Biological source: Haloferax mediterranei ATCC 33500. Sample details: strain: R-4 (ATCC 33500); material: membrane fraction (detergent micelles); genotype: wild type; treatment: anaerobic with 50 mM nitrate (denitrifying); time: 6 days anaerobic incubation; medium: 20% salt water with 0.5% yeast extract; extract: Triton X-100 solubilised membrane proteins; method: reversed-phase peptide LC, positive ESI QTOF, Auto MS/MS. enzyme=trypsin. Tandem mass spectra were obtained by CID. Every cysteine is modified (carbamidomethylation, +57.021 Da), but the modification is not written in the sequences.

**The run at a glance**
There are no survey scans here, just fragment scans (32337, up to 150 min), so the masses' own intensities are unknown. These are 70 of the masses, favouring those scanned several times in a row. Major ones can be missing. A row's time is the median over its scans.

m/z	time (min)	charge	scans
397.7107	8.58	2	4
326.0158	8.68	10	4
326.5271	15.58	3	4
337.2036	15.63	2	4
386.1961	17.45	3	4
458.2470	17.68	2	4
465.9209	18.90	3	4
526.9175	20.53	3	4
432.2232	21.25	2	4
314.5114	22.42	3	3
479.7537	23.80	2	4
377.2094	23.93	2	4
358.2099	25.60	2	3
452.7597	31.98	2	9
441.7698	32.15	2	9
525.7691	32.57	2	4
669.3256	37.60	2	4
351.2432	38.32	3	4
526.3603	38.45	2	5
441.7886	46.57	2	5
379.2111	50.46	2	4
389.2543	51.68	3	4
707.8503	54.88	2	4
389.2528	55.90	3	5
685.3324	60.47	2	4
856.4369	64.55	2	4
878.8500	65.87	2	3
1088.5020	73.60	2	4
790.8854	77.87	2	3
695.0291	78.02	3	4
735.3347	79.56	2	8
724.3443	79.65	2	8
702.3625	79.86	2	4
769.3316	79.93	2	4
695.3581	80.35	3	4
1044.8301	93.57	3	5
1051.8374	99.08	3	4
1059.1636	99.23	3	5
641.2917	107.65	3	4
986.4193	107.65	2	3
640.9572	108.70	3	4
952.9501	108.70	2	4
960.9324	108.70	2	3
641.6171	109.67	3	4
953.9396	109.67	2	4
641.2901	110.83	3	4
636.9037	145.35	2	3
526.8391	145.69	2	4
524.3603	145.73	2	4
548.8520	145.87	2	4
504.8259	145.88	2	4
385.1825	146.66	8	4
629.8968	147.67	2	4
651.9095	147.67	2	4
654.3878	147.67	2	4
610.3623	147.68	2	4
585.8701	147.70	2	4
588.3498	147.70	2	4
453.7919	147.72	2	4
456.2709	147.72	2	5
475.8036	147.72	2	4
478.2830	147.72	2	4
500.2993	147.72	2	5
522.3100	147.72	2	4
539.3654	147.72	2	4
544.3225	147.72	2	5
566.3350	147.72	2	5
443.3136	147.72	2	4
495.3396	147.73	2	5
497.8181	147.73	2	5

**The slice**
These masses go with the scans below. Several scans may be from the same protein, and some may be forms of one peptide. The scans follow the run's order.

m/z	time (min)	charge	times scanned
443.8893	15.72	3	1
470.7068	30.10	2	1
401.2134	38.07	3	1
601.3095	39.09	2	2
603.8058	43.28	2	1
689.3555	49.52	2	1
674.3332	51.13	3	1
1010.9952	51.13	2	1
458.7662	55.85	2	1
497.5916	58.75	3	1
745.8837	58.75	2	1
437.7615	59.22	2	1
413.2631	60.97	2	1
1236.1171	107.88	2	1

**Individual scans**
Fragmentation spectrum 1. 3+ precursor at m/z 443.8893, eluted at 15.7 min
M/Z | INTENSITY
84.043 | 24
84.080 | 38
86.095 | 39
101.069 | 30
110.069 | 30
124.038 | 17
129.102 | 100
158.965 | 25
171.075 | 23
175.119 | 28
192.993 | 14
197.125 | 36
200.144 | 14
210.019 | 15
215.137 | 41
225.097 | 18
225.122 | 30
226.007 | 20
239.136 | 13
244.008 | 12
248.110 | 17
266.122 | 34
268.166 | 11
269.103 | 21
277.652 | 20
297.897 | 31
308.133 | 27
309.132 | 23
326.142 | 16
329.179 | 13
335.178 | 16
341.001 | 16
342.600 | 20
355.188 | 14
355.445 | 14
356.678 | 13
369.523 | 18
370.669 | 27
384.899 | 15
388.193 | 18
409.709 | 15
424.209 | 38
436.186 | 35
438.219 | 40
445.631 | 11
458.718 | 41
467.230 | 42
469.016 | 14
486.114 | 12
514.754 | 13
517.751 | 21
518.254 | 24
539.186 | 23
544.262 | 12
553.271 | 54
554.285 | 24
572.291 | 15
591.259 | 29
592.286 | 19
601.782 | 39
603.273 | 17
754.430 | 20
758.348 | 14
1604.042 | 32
Matches:
- [Gln->pyro-Glu]-QLATSHHQPAEK [0.55]
Fragment annotation: 84.04 [a1], 84.08 [K-NH3 immonium], 86.10 [L/I immonium], 101.07 [Q immonium], 110.07 [H immonium], 129.10 [y1-H2O], 197.13 [a2], 225.12 [b2], 268.17 [a3], 277.65 [y5-H2O²⁺], 308.13 [internal TSH-H2O], 326.14 [internal TSH], 329.18 [y3-H2O], 355.19 [y6²⁺], 438.22 [precursor-NH3³⁺], 458.72 [y8-NH3²⁺], 467.23 [y8²⁺], 517.75 [y9²⁺], 518.25 [y9²⁺ iso1], 544.26 [y10-H2O²⁺], 553.27 [y10²⁺], 554.29 [y5-H2O], 592.29 [b11²⁺], 758.35 [b7]

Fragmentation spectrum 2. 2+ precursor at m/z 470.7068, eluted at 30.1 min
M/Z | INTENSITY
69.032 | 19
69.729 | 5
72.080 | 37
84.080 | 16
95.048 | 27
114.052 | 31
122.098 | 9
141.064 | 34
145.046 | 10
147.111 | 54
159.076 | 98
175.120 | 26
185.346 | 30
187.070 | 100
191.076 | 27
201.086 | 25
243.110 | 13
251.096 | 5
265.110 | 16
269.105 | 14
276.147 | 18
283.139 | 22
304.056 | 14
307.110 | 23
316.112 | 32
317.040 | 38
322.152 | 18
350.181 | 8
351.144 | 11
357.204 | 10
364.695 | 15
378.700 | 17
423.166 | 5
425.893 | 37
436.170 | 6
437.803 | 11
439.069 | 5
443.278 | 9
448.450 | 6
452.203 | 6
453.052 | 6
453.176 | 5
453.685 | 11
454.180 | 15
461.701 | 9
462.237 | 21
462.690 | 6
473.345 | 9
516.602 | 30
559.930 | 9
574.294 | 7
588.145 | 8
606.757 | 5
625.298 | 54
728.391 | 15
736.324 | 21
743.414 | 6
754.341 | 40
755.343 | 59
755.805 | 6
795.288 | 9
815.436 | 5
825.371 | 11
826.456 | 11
Matches:
- DAEYWEK [0.98]
Fragment annotation: 84.08 [K-NH3 immonium], 147.11 [y1], 159.08 [a2], 187.07 [b2], 316.11 [b3], 461.70 [precursor-H2O²⁺], 462.24 [y3], 625.30 [y4], 736.32 [y5-H2O], 754.34 [y5], 825.37 [y6]

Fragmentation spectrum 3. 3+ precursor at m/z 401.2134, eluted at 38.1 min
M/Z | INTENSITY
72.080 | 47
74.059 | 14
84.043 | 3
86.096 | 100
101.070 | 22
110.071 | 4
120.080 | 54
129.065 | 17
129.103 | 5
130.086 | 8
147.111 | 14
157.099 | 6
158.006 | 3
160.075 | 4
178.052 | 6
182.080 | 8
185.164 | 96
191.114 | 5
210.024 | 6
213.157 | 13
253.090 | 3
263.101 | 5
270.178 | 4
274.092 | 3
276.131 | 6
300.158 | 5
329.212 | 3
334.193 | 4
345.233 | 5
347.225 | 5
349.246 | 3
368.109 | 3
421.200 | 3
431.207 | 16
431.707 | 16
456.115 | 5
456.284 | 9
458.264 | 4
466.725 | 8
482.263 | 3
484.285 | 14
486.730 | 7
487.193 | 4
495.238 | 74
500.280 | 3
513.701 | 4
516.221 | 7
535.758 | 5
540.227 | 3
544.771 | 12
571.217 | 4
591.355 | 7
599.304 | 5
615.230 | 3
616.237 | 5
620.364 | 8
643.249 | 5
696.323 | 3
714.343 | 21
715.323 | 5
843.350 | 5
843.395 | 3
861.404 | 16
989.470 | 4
Matches:
- LVGAFDDHTVK [0.99]
Fragment annotation: 72.08 [V immonium], 74.06 [y1²⁺], 86.10 [L/I immonium], 101.07 [internal GA-CO], 110.07 [H immonium], 120.08 [F immonium], 129.07 [internal GA], 129.10 [y1-H2O], 130.09 [y1-NH3], 147.11 [y1], 185.16 [a2], 213.16 [b2], 253.09 [internal DH], 263.10 [internal FD], 270.18 [b3], 276.13 [internal GAF], 300.16 [y5²⁺], 329.21 [y3-H2O], 347.23 [y3], 431.21 [y7²⁺], 431.71 [y7²⁺ iso1], 466.73 [y8²⁺], 484.29 [y4], 486.73 [y9-NH3²⁺], 495.24 [y9²⁺], 535.76 [y10-H2O²⁺], 544.77 [y10²⁺], 599.30 [y5], 696.32 [y6-H2O], 714.34 [y6], 843.40 [y7-H2O], 861.40 [y7], 989.47 [y9]

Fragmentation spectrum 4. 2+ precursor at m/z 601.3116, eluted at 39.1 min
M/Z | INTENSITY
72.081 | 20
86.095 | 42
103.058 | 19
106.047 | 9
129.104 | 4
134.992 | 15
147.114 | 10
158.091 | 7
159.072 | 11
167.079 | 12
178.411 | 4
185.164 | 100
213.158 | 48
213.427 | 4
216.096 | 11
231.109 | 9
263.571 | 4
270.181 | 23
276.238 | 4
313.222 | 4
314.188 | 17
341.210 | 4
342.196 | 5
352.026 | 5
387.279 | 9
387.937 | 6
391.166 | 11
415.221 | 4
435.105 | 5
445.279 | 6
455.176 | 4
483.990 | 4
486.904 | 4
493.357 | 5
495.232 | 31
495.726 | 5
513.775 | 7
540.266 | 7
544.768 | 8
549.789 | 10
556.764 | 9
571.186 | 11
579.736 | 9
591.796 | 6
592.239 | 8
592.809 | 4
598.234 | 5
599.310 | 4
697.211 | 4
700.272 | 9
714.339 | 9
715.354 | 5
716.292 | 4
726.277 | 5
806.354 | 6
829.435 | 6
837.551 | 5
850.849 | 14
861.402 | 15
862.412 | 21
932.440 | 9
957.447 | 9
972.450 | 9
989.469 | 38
Same neutral mass as scan 3, in a different charge state. Shared peaks include scan 3's b3, y1, y5, y6, y7, y9, y9²⁺ and y10²⁺.
Matches:
- LVGAFDDHTVK [0.99]
Fragment annotation: 72.08 [V immonium], 86.10 [L/I immonium], 147.11 [y1], 185.16 [a2], 213.16 [b2], 270.18 [b3], 313.22 [a4], 341.21 [b4], 495.23 [y9²⁺], 544.77 [y10²⁺], 592.81 [precursor-NH3²⁺], 599.31 [y5], 714.34 [y6], 861.40 [y7], 932.44 [y8], 972.45 [y9-NH3], 989.47 [y9]

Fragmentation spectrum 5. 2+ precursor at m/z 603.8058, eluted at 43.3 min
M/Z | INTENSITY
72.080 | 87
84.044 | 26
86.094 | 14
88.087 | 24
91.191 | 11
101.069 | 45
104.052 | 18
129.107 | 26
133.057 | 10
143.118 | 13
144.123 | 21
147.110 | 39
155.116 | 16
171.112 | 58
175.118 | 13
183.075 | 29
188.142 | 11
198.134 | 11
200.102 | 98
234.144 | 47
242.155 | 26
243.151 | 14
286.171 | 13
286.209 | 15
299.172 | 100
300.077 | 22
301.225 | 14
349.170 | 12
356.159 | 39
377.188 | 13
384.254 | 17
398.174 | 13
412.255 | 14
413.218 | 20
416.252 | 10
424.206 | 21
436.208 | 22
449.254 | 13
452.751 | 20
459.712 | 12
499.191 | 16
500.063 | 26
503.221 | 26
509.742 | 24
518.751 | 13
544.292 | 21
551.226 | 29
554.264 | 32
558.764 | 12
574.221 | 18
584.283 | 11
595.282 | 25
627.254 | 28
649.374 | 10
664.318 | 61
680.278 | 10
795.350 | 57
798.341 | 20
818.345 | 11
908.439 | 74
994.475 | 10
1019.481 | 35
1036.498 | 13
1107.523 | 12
Matches:
- VAQLMLDSDSK [0.99]
Fragment annotation: 72.08 [V immonium], 84.04 [Q-NH3 immonium], 86.09 [L/I immonium], 101.07 [Q immonium], 104.05 [M immonium], 143.12 [a2], 147.11 [y1], 171.11 [b2], 200.10 [internal AQ], 234.14 [y2], 299.17 [b3], 349.17 [y3], 398.17 [y7²⁺], 412.26 [b4], 436.21 [y4], 509.74 [y9-H2O²⁺], 518.75 [y9²⁺], 551.23 [y5], 554.26 [y10²⁺], 595.28 [precursor-NH3²⁺], 664.32 [y6], 795.35 [y7], 908.44 [y8], 1019.48 [y9-NH3], 1036.50 [y9], 1107.52 [y10]

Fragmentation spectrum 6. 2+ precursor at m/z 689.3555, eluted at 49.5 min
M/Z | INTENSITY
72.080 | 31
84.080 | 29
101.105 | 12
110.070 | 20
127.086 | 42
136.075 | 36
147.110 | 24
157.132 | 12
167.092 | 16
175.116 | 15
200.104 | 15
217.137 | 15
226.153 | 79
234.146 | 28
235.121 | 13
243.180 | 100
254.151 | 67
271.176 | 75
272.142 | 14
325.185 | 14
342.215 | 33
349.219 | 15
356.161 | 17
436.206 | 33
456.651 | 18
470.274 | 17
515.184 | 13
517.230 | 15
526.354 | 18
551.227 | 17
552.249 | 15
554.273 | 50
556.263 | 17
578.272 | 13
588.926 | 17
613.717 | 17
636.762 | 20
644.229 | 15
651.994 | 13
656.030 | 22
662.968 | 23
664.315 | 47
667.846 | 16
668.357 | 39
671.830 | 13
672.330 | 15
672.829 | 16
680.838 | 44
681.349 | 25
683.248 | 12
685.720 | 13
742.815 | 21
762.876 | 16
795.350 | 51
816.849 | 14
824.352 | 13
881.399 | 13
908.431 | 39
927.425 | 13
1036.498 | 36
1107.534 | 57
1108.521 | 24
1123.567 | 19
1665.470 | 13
Relative to scan 5, the neutral mass is about 171.10 Da heavier. The peaks in common include scan 5's y4, y5, y6, y7, y8, y9, y10 and y10²⁺. Shifted by that mass: scan 5's b2 to 342.22 (b3 here), b3 to 470.27 (b4 here).
Matches:
- K[Carbamyl]VAQLMLDSDSK [0.90]
Fragment annotation: 72.08 [V immonium], 84.08 [K-NH3 immonium], 147.11 [y1], 200.10 [internal AQ], 234.15 [y2], 243.18 [a2], 254.15 [b2-NH3], 271.18 [b2], 325.19 [b3-NH3], 342.22 [b3], 436.21 [y4], 470.27 [b4], 551.23 [y5], 554.27 [y10²⁺], 664.32 [y6], 680.84 [precursor-NH3²⁺], 795.35 [y7], 908.43 [y8], 1036.50 [y9], 1107.53 [y10]

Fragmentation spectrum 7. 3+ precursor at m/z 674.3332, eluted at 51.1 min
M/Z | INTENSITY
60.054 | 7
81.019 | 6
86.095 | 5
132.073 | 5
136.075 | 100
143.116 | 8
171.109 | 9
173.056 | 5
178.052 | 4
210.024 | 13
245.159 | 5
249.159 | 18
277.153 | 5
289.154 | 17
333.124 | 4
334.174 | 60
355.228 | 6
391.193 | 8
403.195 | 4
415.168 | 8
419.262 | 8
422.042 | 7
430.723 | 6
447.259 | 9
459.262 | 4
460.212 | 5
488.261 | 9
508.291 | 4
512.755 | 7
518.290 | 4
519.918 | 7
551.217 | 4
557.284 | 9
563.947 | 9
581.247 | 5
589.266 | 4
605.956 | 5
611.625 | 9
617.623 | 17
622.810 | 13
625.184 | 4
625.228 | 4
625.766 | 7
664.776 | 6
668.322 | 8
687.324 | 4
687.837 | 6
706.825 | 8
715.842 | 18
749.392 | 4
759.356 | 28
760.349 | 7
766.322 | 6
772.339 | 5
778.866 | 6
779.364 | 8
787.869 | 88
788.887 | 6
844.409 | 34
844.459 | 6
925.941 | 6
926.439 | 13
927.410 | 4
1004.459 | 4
Matches:
- GLYLGSGEGYGASHAINQAR [0.90]
Fragment annotation: 86.10 [L/I immonium], 136.08 [Y immonium], 143.12 [a2], 249.16 [internal LY-CO], 277.15 [internal LY], 334.17 [b3], 419.26 [a4], 447.26 [b4], 488.26 [y4], 622.81 [y12²⁺], 668.32 [precursor-H2O³⁺], 687.32 [y13²⁺], 715.84 [y14²⁺], 759.36 [y15²⁺], 778.87 [y16-H2O²⁺], 779.36 [y16-H2O²⁺ iso1], 787.87 [y16²⁺], 844.41 [y17²⁺], 925.94 [y18²⁺]

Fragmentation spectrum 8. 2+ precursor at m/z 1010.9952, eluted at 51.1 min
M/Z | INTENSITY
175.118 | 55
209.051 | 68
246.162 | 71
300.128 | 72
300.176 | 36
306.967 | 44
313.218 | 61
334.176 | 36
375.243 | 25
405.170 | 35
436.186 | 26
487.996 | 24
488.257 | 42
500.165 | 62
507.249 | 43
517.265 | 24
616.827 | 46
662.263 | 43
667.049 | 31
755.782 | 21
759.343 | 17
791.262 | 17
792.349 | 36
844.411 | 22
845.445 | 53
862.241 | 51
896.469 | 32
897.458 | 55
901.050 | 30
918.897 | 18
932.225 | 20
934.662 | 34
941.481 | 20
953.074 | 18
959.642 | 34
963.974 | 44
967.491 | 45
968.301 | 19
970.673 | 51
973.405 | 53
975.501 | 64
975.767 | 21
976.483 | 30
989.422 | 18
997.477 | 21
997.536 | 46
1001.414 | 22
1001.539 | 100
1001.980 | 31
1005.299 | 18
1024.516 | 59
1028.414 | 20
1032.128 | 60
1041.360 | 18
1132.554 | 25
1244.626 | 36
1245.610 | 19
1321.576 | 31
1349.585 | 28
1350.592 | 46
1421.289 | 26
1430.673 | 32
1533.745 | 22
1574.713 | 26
The same neutral mass as scan 7, in a different charge state and at about the same time. Shared peaks include that scan's b3, y4, y15²⁺ and y17²⁺.
Matches:
- GLYLGSGEGYGASHAINQAR [0.99]
Fragment annotation: 175.12 [y1], 334.18 [b3], 488.26 [y4], 759.34 [y15²⁺], 844.41 [y17²⁺], 896.47 [y8], 967.49 [y9], 997.48 [b10], 1001.98 [precursor-H2O²⁺], 1024.52 [y10], 1244.63 [y12], 1430.67 [y14], 1533.75 [b16], 1574.71 [y16]

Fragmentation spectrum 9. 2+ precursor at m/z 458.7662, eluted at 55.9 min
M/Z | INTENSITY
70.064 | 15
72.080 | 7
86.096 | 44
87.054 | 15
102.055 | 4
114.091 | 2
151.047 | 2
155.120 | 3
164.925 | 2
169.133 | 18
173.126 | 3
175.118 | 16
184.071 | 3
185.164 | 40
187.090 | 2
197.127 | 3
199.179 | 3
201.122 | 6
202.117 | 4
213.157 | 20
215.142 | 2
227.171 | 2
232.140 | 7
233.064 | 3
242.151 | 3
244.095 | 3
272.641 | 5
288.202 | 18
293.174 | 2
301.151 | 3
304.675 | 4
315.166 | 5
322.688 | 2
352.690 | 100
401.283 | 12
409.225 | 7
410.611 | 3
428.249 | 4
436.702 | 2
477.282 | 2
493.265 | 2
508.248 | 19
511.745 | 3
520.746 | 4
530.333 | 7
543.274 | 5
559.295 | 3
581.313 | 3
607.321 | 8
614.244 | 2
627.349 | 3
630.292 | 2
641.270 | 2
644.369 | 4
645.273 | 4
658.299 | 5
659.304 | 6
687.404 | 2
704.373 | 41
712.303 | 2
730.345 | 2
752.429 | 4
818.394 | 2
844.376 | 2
Matches:
- VLPVFEGR [0.99]
Fragment annotation: 70.06 [P immonium], 72.08 [V immonium], 86.10 [L/I immonium], 102.06 [E immonium], 169.13 [internal PV-CO], 175.12 [y1], 185.16 [a2], 197.13 [internal PV], 213.16 [b2], 232.14 [y2], 352.69 [y6²⁺], 409.23 [y7²⁺], 508.25 [y4], 607.32 [y5], 704.37 [y6]
Another precursor seems to contribute: LSNLDDANEIIR [z=3] - 201.12 [b2], 288.20 [y2], 315.17 [b3], 401.28 [y3], 428.25 [b4], 543.27 [b5], 644.37 [y5], 658.30 [b6]

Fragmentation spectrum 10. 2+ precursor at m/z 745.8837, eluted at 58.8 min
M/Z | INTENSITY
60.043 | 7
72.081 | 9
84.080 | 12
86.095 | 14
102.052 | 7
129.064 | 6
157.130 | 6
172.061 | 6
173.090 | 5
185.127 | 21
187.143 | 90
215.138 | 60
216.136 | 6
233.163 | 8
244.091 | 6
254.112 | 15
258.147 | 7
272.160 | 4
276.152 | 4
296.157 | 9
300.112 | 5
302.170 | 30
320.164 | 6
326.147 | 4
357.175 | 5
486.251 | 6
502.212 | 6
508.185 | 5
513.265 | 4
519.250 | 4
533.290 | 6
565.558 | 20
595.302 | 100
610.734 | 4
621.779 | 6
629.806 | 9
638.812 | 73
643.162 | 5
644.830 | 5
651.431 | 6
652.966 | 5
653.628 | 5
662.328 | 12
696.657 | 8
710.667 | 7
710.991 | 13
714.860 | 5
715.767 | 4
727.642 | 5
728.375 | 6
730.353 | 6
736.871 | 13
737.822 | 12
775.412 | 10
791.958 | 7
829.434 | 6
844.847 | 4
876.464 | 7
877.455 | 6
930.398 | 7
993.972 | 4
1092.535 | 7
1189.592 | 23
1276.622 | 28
Matches:
- TISPSETLESAVEK [0.99]
Fragment annotation: 72.08 [V immonium], 84.08 [K-NH3 immonium], 86.10 [L/I immonium], 187.14 [a2], 215.14 [b2], 258.15 [y2-H2O], 276.15 [y2], 302.17 [b3], 486.25 [b5], 533.29 [y5], 595.30 [y11²⁺], 629.81 [y12-H2O²⁺], 638.81 [y12²⁺], 662.33 [y6], 736.87 [precursor-H2O²⁺], 775.41 [y7], 829.43 [b8], 876.46 [y8], 1092.54 [y10], 1189.59 [y11], 1276.62 [y12]

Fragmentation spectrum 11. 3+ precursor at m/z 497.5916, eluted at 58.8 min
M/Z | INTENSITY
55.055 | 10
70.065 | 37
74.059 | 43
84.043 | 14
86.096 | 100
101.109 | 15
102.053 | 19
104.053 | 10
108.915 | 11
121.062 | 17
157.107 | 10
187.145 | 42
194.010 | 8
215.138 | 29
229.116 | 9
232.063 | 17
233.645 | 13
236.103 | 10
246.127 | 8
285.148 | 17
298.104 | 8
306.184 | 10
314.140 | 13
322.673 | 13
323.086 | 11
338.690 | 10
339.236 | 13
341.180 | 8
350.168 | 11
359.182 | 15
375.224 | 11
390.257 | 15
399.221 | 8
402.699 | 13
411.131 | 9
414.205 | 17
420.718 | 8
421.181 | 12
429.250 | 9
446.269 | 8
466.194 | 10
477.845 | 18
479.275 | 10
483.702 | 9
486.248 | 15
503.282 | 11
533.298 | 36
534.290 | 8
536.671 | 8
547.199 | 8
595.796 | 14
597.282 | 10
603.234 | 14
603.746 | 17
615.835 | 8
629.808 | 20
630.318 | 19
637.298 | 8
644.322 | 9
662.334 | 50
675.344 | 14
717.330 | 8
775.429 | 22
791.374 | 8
Same neutral mass as scan 10, in a different charge state and at about the same time. Shared peaks include scan 10's b2, b5, y5, y6 and y7.
Matches:
- TISPSETLESAVEK [0.99]
Fragment annotation: 70.07 [P immonium], 74.06 [y1²⁺], 84.04 [E-H2O immonium], 86.10 [L/I immonium], 187.15 [a2], 215.14 [b2], 229.12 [internal VE], 375.22 [y3], 399.22 [b4], 446.27 [y4], 486.25 [b5], 533.30 [y5], 597.28 [b6-H2O], 629.81 [y12-H2O²⁺], 644.32 [y6-H2O], 662.33 [y6], 775.43 [y7]

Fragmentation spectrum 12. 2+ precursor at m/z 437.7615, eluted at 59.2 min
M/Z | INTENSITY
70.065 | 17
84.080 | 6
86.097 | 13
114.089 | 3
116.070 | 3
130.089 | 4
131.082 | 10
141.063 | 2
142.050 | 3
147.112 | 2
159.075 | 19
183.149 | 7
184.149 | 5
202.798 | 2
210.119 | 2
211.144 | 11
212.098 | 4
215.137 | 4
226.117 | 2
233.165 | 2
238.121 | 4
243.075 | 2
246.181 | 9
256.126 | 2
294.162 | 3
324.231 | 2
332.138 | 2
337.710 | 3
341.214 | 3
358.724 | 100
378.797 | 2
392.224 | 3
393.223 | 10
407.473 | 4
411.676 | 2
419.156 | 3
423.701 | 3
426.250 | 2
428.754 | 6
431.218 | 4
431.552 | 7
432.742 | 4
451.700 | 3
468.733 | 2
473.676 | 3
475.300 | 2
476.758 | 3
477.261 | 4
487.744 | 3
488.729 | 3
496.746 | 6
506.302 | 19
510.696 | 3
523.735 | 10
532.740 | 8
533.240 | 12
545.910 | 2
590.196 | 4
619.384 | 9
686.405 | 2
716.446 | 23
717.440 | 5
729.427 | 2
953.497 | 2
Matches:
- GTPLLFAR [0.98]
Fragment annotation: 70.07 [P immonium], 86.10 [L/I immonium], 131.08 [a2], 141.06 [b2-H2O], 159.08 [b2], 183.15 [internal PL-CO], 211.14 [internal PL], 238.12 [b3-H2O], 256.13 [b3], 358.72 [y6²⁺], 393.22 [y3], 428.75 [precursor-H2O²⁺], 506.30 [y4], 619.38 [y5], 716.45 [y6]

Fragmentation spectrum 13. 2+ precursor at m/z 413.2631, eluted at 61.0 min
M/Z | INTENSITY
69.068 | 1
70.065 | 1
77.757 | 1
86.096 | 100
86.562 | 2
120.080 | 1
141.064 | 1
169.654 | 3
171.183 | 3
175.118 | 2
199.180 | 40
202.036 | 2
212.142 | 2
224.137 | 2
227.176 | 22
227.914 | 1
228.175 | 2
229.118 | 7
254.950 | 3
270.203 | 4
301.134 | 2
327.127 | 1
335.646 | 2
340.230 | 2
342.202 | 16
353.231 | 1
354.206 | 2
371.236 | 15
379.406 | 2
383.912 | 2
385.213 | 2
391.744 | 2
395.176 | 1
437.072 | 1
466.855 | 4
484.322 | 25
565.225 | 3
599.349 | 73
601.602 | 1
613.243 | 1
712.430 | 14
Matches:
- ILDLPVR [0.95]
Fragment annotation: 70.07 [P immonium], 86.10 [L/I immonium], 175.12 [y1], 199.18 [a2], 227.18 [b2], 229.12 [internal LD], 342.20 [b3], 353.23 [y3-H2O], 371.24 [y3], 484.32 [y4], 599.35 [y5], 712.43 [y6]

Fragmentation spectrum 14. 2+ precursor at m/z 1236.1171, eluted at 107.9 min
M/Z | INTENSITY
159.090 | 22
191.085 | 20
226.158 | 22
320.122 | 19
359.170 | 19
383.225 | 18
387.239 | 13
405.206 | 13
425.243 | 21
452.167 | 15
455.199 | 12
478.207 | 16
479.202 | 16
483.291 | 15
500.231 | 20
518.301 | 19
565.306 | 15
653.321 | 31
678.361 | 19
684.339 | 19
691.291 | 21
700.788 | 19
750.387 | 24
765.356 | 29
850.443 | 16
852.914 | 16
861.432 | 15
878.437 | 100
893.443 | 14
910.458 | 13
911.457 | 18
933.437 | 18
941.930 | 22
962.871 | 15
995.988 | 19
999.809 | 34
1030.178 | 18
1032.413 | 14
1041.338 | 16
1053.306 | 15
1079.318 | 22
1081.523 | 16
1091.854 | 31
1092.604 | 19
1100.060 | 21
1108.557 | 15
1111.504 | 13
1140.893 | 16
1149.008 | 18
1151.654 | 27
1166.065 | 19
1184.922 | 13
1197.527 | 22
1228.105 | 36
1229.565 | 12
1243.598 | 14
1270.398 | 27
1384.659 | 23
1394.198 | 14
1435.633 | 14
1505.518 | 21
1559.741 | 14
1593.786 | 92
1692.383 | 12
Matches: unassigned

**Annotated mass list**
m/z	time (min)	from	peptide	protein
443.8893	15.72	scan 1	[Gln->pyro-Glu]-QLATSHHQPAEK (uncertain)	Signal transduction protein with CBS domains (I3RA86), if the peptide is right
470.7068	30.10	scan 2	DAEYWEK	Signal transduction protein with CBS domains (I3RA86)
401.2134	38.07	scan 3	LVGAFDDHTVK	Signal transduction protein with CBS domains (I3RA86)
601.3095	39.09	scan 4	LVGAFDDHTVK	Signal transduction protein with CBS domains (I3RA86)
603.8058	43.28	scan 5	VAQLMLDSDSK	Signal transduction protein with CBS domains (I3RA86)
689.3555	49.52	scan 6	K[Carbamyl]VAQLMLDSDSK	Signal transduction protein with CBS domains (I3RA86)
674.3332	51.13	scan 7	GLYLGSGEGYGASHAINQAR	Signal transduction protein with CBS domains (I3RA86)
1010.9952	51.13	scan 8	GLYLGSGEGYGASHAINQAR	Signal transduction protein with CBS domains (I3RA86)
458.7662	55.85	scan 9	VLPVFEGR	Signal transduction protein with CBS domains (I3RA86)
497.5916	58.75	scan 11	TISPSETLESAVEK	Signal transduction protein with CBS domains (I3RA86)
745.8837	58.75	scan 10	TISPSETLESAVEK	Signal transduction protein with CBS domains (I3RA86)
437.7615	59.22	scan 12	GTPLLFAR	Signal transduction protein with CBS domains (I3RA86)
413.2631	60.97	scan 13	ILDLPVR	Signal transduction protein with CBS domains (I3RA86)
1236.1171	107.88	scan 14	unlabelled	-

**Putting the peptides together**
- Scans 2, 3, 4, 5, 6, 7, 8, 9, 10, 11, 12 and 13: 9 peptides of Signal transduction protein with CBS domains (cbs_3, I3RA86). These scans cover residues 82-92, 139-158, 279-285, 294-307, 395-402, 410-429 and 450-456 of its 465 residues. Scan 1 may belong here too.